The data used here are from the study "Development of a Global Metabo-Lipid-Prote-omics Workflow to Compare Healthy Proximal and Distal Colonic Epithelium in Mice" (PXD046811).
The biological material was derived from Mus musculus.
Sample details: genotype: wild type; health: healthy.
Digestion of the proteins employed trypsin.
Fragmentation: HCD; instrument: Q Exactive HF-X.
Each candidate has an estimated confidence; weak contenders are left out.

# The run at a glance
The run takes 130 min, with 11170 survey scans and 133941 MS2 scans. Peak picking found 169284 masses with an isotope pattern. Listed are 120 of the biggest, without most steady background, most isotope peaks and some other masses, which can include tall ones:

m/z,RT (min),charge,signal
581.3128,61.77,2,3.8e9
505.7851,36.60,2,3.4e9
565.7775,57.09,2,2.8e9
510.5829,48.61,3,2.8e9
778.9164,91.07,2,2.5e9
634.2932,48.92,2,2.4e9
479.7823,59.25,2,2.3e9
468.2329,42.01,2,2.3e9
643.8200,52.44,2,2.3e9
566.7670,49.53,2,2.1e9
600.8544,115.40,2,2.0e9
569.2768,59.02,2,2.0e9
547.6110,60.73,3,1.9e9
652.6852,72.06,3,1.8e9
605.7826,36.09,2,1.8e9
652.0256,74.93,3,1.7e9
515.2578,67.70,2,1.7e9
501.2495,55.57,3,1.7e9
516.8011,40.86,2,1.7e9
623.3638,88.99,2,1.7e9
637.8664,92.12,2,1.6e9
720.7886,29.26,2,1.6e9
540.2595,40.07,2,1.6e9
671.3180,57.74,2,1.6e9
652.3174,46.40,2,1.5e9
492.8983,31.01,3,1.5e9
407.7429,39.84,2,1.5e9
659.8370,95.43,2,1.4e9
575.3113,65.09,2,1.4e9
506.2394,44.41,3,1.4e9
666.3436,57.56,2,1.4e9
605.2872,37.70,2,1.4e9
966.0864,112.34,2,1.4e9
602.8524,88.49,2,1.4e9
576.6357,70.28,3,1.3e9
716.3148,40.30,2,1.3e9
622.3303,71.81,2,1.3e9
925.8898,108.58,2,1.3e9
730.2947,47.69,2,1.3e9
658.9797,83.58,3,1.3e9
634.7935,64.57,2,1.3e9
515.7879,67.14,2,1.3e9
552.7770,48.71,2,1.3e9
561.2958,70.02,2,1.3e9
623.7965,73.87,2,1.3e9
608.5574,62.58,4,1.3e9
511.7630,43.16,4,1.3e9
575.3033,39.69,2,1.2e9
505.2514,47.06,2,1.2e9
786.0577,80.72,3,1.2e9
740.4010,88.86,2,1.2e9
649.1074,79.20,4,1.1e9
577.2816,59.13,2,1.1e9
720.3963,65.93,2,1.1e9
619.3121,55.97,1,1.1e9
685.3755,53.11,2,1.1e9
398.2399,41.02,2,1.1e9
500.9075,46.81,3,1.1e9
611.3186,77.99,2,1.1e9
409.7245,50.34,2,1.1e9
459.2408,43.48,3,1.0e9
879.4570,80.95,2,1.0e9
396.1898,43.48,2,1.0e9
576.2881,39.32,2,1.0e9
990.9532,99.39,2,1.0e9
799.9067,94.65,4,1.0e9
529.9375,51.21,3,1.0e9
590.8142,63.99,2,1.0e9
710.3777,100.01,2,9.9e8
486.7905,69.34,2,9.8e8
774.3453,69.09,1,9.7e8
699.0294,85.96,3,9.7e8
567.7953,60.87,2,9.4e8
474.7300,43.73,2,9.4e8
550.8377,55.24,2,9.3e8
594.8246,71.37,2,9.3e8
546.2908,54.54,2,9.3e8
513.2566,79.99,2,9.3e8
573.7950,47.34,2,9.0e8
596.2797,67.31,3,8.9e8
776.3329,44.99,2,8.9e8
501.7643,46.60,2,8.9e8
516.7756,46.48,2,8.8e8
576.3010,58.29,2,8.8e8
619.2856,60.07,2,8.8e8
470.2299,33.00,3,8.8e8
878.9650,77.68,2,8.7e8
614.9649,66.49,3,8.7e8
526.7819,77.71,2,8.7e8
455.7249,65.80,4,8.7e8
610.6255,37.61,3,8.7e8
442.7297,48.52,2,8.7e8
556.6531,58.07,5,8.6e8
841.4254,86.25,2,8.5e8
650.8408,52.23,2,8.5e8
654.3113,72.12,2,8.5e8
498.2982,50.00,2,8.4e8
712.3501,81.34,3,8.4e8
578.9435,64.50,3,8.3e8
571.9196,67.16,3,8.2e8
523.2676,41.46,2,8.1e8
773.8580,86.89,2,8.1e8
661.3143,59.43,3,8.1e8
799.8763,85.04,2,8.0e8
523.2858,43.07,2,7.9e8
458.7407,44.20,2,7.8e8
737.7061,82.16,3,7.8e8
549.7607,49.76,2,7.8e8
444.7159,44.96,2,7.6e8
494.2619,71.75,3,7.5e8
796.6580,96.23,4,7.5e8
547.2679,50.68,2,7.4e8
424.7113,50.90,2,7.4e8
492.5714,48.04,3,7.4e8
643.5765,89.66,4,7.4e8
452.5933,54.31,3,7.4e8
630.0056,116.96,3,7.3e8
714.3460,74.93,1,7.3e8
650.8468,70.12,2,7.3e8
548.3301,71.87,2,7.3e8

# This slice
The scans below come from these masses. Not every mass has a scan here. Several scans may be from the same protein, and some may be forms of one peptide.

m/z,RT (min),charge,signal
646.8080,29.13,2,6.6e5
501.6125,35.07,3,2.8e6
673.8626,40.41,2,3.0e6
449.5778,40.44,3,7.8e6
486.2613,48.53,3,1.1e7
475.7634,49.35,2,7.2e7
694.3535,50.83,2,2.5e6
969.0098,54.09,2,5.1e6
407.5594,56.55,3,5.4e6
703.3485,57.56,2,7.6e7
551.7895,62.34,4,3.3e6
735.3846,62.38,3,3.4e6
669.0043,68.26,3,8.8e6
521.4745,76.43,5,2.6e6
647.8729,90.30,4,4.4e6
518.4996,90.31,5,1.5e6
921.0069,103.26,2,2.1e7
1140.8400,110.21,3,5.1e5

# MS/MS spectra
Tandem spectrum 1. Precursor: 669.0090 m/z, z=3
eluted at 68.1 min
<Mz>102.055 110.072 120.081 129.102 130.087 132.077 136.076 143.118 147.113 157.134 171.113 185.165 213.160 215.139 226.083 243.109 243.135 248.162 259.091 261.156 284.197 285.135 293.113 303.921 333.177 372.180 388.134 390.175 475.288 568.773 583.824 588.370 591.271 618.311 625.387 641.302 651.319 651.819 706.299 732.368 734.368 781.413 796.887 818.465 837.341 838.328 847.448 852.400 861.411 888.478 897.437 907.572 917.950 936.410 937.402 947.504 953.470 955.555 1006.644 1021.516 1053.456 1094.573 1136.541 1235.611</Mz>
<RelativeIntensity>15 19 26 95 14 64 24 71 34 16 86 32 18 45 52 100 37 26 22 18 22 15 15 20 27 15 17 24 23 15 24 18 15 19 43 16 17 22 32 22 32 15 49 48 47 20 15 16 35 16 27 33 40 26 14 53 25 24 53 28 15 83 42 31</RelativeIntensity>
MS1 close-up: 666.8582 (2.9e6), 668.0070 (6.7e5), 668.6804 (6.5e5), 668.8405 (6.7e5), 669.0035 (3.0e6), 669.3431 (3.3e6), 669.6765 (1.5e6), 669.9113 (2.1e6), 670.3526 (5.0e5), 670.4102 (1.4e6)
Annotation: y1 +K = 147.11, y2 +N = 261.16, y6 = 734.37, y7 +I = 847.45, y9 +SS = 1021.52, y10 +D = 1136.54, y10^2+ = 568.77, y11 +V = 1235.61, y11^2+ = 618.31, y13^2+ +EV = 732.37, y14^2+ +E = 796.89, y15^2+ +E = 861.41, y16^2+ +L = 917.95, y17^2+ +A = 953.47, b2 +VA = 171.11, b3 +L = 284.20, y1-H2O = 129.10, y1-NH3 = 130.09, y15-H2O^2+ = 852.40, a2 = 143.12, int(EEE) = 388.13, imm. E = 102.06
Putative peptide: VALEEEVVDSSISEKENK
Estimated confidence: 90%
Likely co-fragmented peptide: IKKLEDDILVMDDQNSK, 3+, precursor 668.68. Ions: y5 = 591.27, y6 = 706.30, y7 = 837.34, y8 = 936.41

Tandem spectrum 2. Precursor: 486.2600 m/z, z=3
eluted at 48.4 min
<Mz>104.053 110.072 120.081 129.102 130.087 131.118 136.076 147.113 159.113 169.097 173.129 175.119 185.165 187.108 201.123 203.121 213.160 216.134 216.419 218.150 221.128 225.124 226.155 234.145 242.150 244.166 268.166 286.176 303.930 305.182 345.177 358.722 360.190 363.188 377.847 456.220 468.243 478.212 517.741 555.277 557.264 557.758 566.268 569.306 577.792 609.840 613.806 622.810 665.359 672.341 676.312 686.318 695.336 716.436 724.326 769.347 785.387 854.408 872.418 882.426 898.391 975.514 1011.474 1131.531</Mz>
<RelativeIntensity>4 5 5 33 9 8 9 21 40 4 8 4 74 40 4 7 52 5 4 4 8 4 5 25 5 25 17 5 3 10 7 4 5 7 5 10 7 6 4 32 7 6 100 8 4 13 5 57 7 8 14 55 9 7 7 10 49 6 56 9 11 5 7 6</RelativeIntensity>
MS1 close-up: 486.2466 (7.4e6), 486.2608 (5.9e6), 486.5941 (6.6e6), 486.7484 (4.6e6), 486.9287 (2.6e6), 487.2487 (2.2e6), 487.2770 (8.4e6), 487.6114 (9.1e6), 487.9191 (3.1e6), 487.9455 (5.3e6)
Annotation: y1 +K = 147.11, y2 +S = 234.15, y3 +E = 363.19, y4 +D = 478.21, y6 +PT = 676.31, y9^2+ +SRD = 517.74, y10 +P = 1131.53, y10^2+ = 566.27, y10^3+ = 377.85, y11^2+ +I = 622.81, y12^2+ +V = 672.34, b2 +LV = 213.16, y1-H2O = 129.10, y1-NH3 = 130.09, y2-H2O = 216.13, y3-H2O = 345.18, y10-H2O^2+ = 557.26, y10-NH3^2+ = 557.76, y11-H2O^2+ = 613.81, a2 = 185.17, int(PSRD) = 456.22
Putative peptide: LVIPSRDPTDESK
Estimated confidence: 99%

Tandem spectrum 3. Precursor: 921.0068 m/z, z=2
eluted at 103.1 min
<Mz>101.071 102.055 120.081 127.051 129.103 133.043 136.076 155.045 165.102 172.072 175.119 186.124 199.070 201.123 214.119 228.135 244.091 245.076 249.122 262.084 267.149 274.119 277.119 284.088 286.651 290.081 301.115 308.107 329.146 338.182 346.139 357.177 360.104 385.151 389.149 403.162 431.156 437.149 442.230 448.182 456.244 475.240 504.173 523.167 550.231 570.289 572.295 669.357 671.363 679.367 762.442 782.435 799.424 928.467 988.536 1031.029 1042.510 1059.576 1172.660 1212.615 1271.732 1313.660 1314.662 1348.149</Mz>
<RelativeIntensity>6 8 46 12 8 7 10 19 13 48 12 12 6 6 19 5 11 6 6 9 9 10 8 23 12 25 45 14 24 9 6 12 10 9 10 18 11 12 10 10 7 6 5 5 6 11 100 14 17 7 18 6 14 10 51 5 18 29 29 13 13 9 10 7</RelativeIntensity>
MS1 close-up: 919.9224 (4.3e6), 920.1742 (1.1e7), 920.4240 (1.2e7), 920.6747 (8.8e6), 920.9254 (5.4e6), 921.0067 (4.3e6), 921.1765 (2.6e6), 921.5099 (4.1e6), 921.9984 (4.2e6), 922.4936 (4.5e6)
Annotation: y6 = 762.44, y8 +PE = 988.54, y9 +A = 1059.58, y10 +L = 1172.66, y11 +V = 1271.73, b2 +NV = 214.12, b3 +D = 329.15, b4 +L = 442.23, b5 +Q = 570.29, b6 +V = 669.36, b7 +L = 782.44, y1-H2O = 129.10, a2 = 186.12, int(DLQ) = 357.18, int(VDLQ) = 456.24, int(PEPELL) = 679.37, imm. Q = 101.07, imm. E = 102.06, imm. Y = 136.08
Putative peptide: NVDLQVLAPEPELLYK
Estimated confidence: 99%

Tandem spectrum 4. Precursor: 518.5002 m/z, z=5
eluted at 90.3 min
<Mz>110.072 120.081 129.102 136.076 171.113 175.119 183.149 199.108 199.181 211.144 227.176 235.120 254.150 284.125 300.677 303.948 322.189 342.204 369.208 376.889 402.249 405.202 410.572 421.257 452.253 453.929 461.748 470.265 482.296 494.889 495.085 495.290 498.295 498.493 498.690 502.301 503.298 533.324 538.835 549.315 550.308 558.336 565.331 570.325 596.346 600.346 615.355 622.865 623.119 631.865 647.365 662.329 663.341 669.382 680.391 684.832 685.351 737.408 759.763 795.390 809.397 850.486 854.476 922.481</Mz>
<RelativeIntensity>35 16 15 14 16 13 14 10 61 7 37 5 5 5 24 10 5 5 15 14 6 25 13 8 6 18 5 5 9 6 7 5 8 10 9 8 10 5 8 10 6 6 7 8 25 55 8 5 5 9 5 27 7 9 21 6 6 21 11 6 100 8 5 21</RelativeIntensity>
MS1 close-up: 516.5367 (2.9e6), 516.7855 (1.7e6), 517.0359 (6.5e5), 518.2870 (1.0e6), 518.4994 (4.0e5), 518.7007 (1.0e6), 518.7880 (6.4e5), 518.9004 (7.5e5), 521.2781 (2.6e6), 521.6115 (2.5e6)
Annotation: y1 +R = 175.12, y4 +GVA = 402.25, y5 +T = 503.30, y6 +P = 600.35, y6^2+ = 300.68, y7 +H = 737.41, y7^2+ = 369.21, y8 +L = 850.49, y9^2+ +L = 482.30, y10^2+ +I = 538.84, y11^2+ +D = 596.35, y12^2+ +A = 631.87, y13^2+ +P = 680.39, y13^3+ = 453.93, y16^2+ +PHN = 854.48, y19^3+ +GLK = 669.38, y22^3+ +SAL = 759.76, b2 +TP = 199.11, b5 +LSA = 470.27, b11^2+ = 558.34, b12^2+ +N = 615.36, b12^3+ = 410.57, y12-H2O^2+ = 622.87, b5-H2O = 452.25, b6-H2O = 565.33, a2 = 171.11, int(PL-CO) = 183.15, int(PL) = 211.14, int(PH) = 235.12, int(PAD) = 284.13, int(DIL) = 342.20, imm. H = 110.07
Putative peptide: TPLSALGLKPHNPADILLHPTGVAR
Estimated confidence: 99%
Likely co-fragmented peptide: ILFC[Carbamidomethyl]DVLR, 2+, precursor 518.29. Ions: b2 = 227.18, y4 = 502.30, y5 = 662.33, y6 = 809.40, y7 = 922.48

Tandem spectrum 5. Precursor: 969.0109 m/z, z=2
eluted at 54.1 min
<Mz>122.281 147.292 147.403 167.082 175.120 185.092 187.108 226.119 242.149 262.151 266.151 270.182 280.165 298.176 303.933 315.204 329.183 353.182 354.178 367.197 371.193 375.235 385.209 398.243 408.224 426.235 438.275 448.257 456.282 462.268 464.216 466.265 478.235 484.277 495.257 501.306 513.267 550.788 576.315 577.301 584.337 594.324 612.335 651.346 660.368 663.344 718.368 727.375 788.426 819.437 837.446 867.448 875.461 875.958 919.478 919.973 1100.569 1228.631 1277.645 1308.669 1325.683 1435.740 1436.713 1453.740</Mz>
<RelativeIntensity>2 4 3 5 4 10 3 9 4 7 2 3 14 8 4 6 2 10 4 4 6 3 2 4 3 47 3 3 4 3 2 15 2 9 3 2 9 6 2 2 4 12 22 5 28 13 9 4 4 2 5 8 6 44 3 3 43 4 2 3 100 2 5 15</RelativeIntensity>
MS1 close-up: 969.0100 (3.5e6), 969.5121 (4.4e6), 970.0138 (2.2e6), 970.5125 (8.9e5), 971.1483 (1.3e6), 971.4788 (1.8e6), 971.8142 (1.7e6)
Annotation: y1 +R = 175.12, y2 +S = 262.15, y3 +L = 375.24, y4 +S = 462.27, y6 +PT = 660.37, y7 +Q = 788.43, y8 +S = 875.46, y10 +PQ = 1100.57, y10^2+ = 550.79, y11 +Q = 1228.63, y12 +P = 1325.68, y12^2+ = 663.34, y13 +Q = 1453.74, y13^2+ = 727.38, y16^2+ +PSI = 875.96, y17^2+ +S = 919.48, b2 +VS = 187.11, b4 +PS = 371.19, b5 +I = 484.28, b6 +Q = 612.34, b8 +PQ = 837.45, b12 = 1277.65, y13-H2O = 1435.74, y13-NH3 = 1436.71, y13-H2O^2+ = 718.37, y16-NH3^2+ = 867.45, b3-H2O = 266.15, b4-H2O = 353.18, b5-H2O = 466.27, b6-H2O = 594.32, b8-H2O = 819.44, a5 = 456.28, a6 = 584.34, int(SP-H2O) = 167.08, int(SP) = 185.09, int(QP) = 226.12, int(IQ) = 242.15, int(PSI-H2O) = 280.17, int(PSI) = 298.18, int(SIQ) = 329.18, int(QPQ) = 354.18, int(SPSI) = 385.21, int(PSIQ) = 426.24, int(PSIQPQ) = 651.35, y17^2+ isotope = 919.97
Putative peptide: VSPSIQPQPQSQPTSLSR
Estimated confidence: 99%

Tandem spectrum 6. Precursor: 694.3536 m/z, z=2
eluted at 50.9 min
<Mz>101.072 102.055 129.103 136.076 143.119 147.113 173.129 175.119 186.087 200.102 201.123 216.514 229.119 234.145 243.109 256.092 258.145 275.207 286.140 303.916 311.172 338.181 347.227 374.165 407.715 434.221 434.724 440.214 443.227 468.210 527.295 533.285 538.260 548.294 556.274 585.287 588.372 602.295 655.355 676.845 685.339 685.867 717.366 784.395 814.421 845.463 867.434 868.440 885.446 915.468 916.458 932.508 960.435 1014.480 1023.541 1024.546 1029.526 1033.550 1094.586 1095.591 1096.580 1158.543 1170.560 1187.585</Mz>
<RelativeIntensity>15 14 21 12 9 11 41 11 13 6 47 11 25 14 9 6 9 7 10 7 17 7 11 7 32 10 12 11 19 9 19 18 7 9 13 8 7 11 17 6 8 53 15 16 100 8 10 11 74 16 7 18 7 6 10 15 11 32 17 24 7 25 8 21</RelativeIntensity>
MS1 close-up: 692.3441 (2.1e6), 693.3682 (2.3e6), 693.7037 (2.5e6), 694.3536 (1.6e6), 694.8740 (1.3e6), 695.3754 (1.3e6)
Annotation: y1 +R = 175.12, y5 = 533.29, y7 +PS = 717.37, y8 +P = 814.42, y8^2+ = 407.72, y9 +T = 915.47, y12 +GTN = 1187.59, b2 +TV = 201.12, b3 +G = 258.15, y12-NH3 = 1170.56, y12-H2O^2+ = 585.29, b6-H2O = 556.27, a2 = 173.13, int(GTNT) = 374.17
Putative peptide: TVGTNTPPSPGFGR
Estimated confidence: 99%
Likely co-fragmented peptide: VEGSEPSVTYYR, 2+, precursor 693.83. Ions: b2 = 229.12, b3 = 286.14, y2 = 338.18, y4 = 602.30, y7 = 885.45, y10 = 1158.54

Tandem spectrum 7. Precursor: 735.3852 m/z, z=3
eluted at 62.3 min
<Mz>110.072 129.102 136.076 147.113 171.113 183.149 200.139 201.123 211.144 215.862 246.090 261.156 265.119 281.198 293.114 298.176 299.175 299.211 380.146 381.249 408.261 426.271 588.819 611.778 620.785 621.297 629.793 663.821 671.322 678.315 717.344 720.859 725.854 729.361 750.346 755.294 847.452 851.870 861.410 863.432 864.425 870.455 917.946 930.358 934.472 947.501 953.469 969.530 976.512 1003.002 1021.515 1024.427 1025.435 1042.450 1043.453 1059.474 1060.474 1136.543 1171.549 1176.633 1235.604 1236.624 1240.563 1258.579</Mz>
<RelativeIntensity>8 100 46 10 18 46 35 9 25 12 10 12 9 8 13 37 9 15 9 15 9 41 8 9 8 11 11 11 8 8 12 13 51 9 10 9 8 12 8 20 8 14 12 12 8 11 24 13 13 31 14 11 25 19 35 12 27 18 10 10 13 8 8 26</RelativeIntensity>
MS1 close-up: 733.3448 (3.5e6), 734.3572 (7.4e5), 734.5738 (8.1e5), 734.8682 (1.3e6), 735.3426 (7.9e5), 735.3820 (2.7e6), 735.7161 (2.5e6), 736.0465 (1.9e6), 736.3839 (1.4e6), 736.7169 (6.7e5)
Relative to scan 1, the neutral mass is about 199.13 Da heavier. The peaks in common include scan 1's y2, y7, y9, y10, y11, y15^2+, y16^2+ and y17^2+.
Annotation: y1 +K = 147.11, y2 +N = 261.16, y7 = 847.45, y8 +S = 934.47, y9 +S = 1021.52, y10 +D = 1136.54, y11 +V = 1235.60, y15^2+ = 861.41, y16^2+ +L = 917.95, y17^2+ +A = 953.47, y18^2+ +V = 1003.00, b2 +AK = 200.14, b3 +V = 299.21, b8 = 870.46, b9 +V = 969.53, y1-H2O = 129.10, y6-NH3 = 717.34, b3-H2O = 281.20, b6-NH3^2+ = 298.18
Putative peptide: AKVALEEEVVDSSISEKENK
Estimated confidence: 99%

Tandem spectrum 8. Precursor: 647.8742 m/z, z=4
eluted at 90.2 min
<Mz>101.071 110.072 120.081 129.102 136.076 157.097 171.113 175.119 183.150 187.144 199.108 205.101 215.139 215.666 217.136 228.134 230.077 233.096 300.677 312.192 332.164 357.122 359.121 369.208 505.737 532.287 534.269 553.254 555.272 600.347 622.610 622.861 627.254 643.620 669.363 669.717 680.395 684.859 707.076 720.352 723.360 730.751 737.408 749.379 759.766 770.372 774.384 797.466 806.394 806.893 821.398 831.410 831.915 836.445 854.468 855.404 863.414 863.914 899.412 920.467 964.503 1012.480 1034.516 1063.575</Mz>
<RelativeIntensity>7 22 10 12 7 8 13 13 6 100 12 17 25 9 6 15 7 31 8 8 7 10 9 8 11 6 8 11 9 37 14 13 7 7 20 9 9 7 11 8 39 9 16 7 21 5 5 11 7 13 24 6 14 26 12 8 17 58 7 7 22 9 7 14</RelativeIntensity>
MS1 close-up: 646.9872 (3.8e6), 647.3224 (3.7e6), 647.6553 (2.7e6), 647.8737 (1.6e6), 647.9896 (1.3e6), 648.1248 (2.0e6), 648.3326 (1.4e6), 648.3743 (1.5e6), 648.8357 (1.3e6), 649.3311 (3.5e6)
The same neutral mass as scan 4, in a different charge state and at about the same time. Shared peaks include scan 4's y1, y6, y6^2+, y7, y7^2+, y13^2+, y16^2+ and y22^3+.
Annotation: y1 +R = 175.12, y6 = 600.35, y6^2+ = 300.68, y7 +H = 737.41, y7^2+ = 369.21, y13^2+ = 680.40, y16^2+ +PHN = 854.47, y20^3+ = 707.08, y21^3+ +A = 730.75, y22^3+ +S = 759.77, y23^3+ +L = 797.47, y24^4+ +P = 622.61, b2 +TP = 199.11, b3 +L = 312.19, y12-H2O^2+ = 622.86, a2 = 171.11, prec-NH3^4+ = 643.62, int(GVA) = 228.13, imm. H = 110.07
Putative peptide: TPLSALGLKPHNPADILLHPTGVAR
Estimated confidence: 90%

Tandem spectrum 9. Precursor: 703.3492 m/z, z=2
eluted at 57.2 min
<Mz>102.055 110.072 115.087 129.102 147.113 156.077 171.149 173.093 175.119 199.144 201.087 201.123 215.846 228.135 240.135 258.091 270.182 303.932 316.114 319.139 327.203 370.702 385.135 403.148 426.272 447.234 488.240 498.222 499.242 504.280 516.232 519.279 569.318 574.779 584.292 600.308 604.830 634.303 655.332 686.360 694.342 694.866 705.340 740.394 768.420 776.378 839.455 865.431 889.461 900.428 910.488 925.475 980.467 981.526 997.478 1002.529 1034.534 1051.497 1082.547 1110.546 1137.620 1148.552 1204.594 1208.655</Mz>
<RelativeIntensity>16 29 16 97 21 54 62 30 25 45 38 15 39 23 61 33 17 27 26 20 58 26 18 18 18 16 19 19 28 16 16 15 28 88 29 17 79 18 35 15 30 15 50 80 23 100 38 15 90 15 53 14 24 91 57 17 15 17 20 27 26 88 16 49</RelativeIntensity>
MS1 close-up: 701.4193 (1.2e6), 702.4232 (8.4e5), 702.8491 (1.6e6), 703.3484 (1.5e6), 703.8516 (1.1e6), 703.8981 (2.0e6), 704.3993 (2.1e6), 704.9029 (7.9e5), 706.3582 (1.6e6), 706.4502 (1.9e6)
Annotation: y1 +R = 175.12, y7 = 865.43, y8 +D = 980.47, y9 +A = 1051.50, y10 +P = 1148.55, y10^2+ = 574.78, b2-H2O = 240.14, a1 = 102.06, a3 = 327.20, prec-H2O^2+ = 694.34
Putative peptide: EKPADMQNFGLR
Estimated confidence: 90%
Could also be: AEDSLLAADETAAK picked at isotope +1, 5%
More than one sequence is compatible with the scan.
Likely co-fragmented peptide: VVAGVAAALAHKYH, 2+, precursor 703.90. Ions: y1 = 156.08, b2 = 199.14, b3 = 270.18, y2 = 319.14, b5 = 426.27, y3 = 447.23, y4 = 584.29, y5 = 655.33, y6 = 768.42, y7 = 839.46, y8 = 910.49, y9 = 981.53, y11 = 1137.62, y12 = 1208.66

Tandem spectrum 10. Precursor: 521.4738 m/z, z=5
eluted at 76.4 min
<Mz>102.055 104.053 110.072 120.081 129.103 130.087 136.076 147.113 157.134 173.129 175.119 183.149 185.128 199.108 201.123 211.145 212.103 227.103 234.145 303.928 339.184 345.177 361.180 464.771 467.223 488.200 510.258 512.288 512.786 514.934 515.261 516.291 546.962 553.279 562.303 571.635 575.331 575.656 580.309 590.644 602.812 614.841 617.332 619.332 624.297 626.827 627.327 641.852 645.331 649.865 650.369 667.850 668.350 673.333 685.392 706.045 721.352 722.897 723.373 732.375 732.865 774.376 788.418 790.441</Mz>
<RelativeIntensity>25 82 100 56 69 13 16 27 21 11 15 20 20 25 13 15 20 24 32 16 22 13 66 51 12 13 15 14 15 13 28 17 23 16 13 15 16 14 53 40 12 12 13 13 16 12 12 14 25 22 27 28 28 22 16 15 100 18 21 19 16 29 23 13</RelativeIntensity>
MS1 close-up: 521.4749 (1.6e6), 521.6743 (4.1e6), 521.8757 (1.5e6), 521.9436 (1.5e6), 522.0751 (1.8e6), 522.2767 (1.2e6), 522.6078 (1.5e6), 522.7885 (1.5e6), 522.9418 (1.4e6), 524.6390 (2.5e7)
Annotation: y1 +K = 147.11, y2 +S = 234.15, y4 +FE = 510.26, y5 +N = 624.30, y6 +P = 721.35, y6^2+ = 361.18, y18^3+ = 706.05, b12^2+ = 722.90, b13^2+ +M = 788.42, b14^3+ +H = 571.64, b15^3+ +G = 590.64, y1-H2O = 129.10, y1-NH3 = 130.09, y3-H2O = 345.18, imm. E = 102.06, imm. M = 104.05, imm. H = 110.07, imm. F = 120.08
Putative peptide: MNNKPLFLHHVIMHGIPNFESK
Estimated confidence: 90%

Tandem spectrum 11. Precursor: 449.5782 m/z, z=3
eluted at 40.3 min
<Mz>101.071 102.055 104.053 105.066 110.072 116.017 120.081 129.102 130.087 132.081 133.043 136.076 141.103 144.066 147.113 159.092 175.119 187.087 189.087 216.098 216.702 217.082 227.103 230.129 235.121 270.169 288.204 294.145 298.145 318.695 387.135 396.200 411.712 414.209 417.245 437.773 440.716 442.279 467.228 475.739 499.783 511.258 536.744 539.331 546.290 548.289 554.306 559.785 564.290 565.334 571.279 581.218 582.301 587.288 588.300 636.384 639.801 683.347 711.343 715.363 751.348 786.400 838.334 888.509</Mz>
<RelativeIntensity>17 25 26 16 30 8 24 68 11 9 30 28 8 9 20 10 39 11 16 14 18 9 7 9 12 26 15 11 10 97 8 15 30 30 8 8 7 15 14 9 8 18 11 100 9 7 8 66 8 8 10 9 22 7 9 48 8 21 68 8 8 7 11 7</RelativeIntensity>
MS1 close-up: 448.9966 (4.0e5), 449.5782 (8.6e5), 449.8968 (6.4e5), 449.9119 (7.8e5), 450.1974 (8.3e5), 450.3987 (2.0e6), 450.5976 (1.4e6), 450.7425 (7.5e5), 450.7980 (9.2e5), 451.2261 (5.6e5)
Annotation: y1 +R = 175.12, y2 +L = 288.20, y4 +GP = 442.28, y5 +P = 539.33, y5^2+ = 270.17, y6 +P = 636.38, y6^2+ = 318.70, b3 +ERQ = 414.21, b4 +P = 511.26, b5 +A = 582.30, b6 +E = 711.34, b3-H2O = 396.20, b5-H2O = 564.29, a1 = 102.06, a5 = 554.31, a6 = 683.35, int(EP) = 227.10, imm. Q = 101.07
Putative peptide: ERQPAEPPGPLR
Estimated confidence: 99%

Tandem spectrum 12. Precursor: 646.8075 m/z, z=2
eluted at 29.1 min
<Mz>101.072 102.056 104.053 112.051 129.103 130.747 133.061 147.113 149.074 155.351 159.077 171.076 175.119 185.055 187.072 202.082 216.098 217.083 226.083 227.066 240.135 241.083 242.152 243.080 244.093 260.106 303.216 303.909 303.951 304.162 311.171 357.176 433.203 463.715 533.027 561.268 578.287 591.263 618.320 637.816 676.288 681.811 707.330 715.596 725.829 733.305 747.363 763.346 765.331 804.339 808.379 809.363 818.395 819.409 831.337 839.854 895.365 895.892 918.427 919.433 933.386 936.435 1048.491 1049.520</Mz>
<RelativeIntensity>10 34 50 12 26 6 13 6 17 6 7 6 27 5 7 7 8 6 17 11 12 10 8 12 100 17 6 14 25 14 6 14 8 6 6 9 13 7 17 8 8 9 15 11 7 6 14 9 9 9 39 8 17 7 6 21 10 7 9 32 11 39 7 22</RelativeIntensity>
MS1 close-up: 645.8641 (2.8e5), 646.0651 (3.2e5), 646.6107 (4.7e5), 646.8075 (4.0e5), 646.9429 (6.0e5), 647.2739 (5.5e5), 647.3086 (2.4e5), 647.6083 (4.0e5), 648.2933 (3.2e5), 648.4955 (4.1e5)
Annotation: y1 +R = 175.12, y5 = 578.29, y6 +E = 707.33, y7 +T = 808.38, y8 +Q = 936.44, y9 +I = 1049.52, b2 +DQ = 244.09, b3 +I = 357.18, y8-H2O = 918.43, b2-H2O = 226.08, b2-NH3 = 227.07, a2 = 216.10, imm. Q = 101.07, imm. E = 102.06
Putative peptide: DQIQTETSSQR
Estimated confidence: 99%
Likely co-fragmented peptide: MQNDSAENETAEGEEKR, 3+, precursor 646.61. Ions: b2 = 260.11, y2 = 303.22, y5 = 618.32, y6 = 747.36, y7 = 818.40, y9 = 1048.49

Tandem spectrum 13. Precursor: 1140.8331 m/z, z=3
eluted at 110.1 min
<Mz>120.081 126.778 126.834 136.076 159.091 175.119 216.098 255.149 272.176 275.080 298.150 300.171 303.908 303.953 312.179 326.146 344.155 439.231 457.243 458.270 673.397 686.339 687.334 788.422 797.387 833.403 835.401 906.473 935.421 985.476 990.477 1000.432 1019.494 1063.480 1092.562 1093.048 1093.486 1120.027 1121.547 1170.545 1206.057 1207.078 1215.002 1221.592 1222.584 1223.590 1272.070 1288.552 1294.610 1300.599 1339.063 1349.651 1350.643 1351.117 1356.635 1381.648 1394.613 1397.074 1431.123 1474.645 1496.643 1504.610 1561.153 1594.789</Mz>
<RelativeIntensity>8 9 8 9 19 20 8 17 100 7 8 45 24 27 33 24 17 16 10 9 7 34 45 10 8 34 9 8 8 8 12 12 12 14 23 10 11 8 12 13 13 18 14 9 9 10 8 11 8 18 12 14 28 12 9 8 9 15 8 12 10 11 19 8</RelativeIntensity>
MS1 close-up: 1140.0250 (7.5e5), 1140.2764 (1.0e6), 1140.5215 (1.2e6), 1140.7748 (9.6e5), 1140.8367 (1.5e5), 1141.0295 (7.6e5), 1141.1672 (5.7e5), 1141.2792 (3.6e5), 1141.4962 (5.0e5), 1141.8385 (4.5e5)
Annotation: y1 +R = 175.12, y4 +PVS = 458.27, y6 +KS = 673.40, y7 +D = 788.42, y9 +SD = 990.48, y12 +YEV = 1381.65, y17^2+ = 1000.43, y18^2+ +W = 1093.49, y20^2+ +NE = 1215.00, y21^2+ +F = 1288.55, y22^2+ +T = 1339.06, y25^2+ +DTD = 1504.61, y26^2+ +L = 1561.15, b2 +WI = 300.17, a2 = 272.18, imm. F = 120.08, imm. Y = 136.08, imm. W = 159.09
Putative peptide: WILDTDTFNEWMNEEDYEVSDDKSPVSR
Estimated confidence: 90%

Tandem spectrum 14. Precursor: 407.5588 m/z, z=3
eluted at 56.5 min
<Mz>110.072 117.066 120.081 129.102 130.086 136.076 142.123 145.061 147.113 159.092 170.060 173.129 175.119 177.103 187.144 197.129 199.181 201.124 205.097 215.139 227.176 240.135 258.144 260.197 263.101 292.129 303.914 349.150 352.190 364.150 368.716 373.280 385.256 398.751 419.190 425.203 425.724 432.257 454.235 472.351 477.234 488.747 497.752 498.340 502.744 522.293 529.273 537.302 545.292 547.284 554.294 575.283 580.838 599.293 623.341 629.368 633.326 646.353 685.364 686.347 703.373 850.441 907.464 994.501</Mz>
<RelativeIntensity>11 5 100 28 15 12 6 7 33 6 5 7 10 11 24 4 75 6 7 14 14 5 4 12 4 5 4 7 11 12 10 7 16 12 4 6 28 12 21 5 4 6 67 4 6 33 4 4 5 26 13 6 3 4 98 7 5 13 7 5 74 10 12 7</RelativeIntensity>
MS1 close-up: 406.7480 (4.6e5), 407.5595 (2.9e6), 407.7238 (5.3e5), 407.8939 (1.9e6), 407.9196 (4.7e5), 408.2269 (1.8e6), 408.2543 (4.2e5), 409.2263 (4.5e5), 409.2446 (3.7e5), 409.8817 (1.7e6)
Annotation: y1 +K = 147.11, y3 +RE = 432.26, y4 +D = 547.28, y5 +V = 646.35, y6 +G = 703.37, y6^2+ = 352.19, y7 +F = 850.44, y7^2+ = 425.72, y8 +G = 907.46, y8^2+ = 454.24, y9 +S = 994.50, y9^2+ = 497.75, y10^2+ +L = 554.29, b2 +LL = 227.18, y1-H2O = 129.10, y1-NH3 = 130.09, y2-H2O = 258.14, y4-H2O = 529.27, y6-H2O = 685.36, y6-NH3 = 686.35, y9-H2O^2+ = 488.75, y10-H2O^2+ = 545.29, a2 = 199.18, int(SG-CO) = 117.07, int(SG) = 145.06, int(LS-CO) = 173.13, int(GF-CO) = 177.10, int(LS) = 201.12, int(GF) = 205.10, int(SGF) = 292.13, int(SGFG) = 349.15, int(FGVD) = 419.19, imm. F = 120.08
Putative peptide: LLSGFGVDREK
Estimated confidence: 99%

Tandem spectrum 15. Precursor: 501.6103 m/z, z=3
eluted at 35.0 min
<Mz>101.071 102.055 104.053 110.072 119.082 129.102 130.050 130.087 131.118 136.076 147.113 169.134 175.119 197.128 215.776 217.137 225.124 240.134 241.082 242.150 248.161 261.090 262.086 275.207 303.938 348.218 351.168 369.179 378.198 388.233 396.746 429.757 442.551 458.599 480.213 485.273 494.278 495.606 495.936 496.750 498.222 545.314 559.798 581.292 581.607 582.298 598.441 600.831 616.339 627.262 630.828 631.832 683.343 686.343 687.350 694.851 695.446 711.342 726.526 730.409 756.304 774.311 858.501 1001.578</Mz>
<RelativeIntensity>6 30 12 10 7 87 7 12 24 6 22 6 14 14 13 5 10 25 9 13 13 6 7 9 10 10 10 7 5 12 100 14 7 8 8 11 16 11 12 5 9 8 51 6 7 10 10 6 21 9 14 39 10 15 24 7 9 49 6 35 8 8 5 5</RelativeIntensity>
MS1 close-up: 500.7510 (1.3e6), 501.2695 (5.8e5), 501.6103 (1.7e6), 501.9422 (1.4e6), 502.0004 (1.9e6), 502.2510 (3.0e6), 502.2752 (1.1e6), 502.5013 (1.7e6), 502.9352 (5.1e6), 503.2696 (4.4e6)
Against scan 11, the neutral mass is about 156.10 Da heavier. Shared peaks include that scan's b5, b6 and y1. Shifted by that mass, divided by the ion's charge: scan 11's y5^2+ to 348.22 (y6^2+ here), y6^2+ to 396.75 (y7^2+ here).
Annotation: y1 +R = 175.12, y6^2+ = 348.22, y7^2+ +P = 396.75, y10^2+ +PAE = 545.31, y12^3+ +RQ = 458.60, b5 = 582.30, b6 +E = 711.34, y7-NH3^2+ = 388.23, y11-NH3^2+ = 600.83, a1 = 102.06, a6 = 683.34, prec-H2O^3+ = 495.61, prec-NH3^3+ = 495.94, imm. Q = 101.07
Putative peptide: ERQPAEPPGPLRR
Estimated confidence: 90%

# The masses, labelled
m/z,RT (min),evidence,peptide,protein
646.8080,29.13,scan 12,DQIQTETSSQR,Muc4
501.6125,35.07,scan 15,ERQPAEPPGPLRR,Tns1
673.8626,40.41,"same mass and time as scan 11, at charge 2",ERQPAEPPGPLR,Tns1
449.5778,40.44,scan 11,ERQPAEPPGPLR,Tns1
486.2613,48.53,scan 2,LVIPSRDPTDESK,Tns1
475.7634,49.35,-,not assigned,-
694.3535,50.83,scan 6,TVGTNTPPSPGFGR,Tns1
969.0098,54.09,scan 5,VSPSIQPQPQSQPTSLSR,Tns1
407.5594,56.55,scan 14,LLSGFGVDREK,Tns1
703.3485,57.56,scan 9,EKPADMQNFGLR,Smarcc2
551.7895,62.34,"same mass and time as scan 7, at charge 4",AKVALEEEVVDSSISEKENK,Pigr
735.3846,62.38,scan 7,AKVALEEEVVDSSISEKENK,Pigr
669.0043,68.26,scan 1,VALEEEVVDSSISEKENK,Pigr
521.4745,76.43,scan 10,MNNKPLFLHHVIMHGIPNFESK,Tns1
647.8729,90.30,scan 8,TPLSALGLKPHNPADILLHPTGVAR,Tns1
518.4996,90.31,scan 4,TPLSALGLKPHNPADILLHPTGVAR,Tns1
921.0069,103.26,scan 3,NVDLQVLAPEPELLYK,Pigr
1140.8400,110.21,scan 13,WILDTDTFNEWMNEEDYEVSDDKSPVSR,Smarcc2

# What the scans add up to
- Scans 1, 3 and 7: 3 peptides of Polymeric immunoglobulin receptor (Pigr, O70570). These scans cover residues 232-247 and 583-602 of its 771 residues.
- Scans 2, 4, 5, 6, 8, 10, 11, 14 and 15: 8 peptides of Tensin-1 (Tns1, E9Q0S6). These scans cover residues 153-170, 350-371, 614-624, 1038-1050, 1133-1157, 1338-1351 and 1721-1733 of its 1888 residues.
- Scans 9 and 13: 2 peptides of SWI/SNF complex subunit SMARCC2 (Smarcc2, Q6PDG5). These scans cover residues 241-268 and 567-578 of its 1213 residues.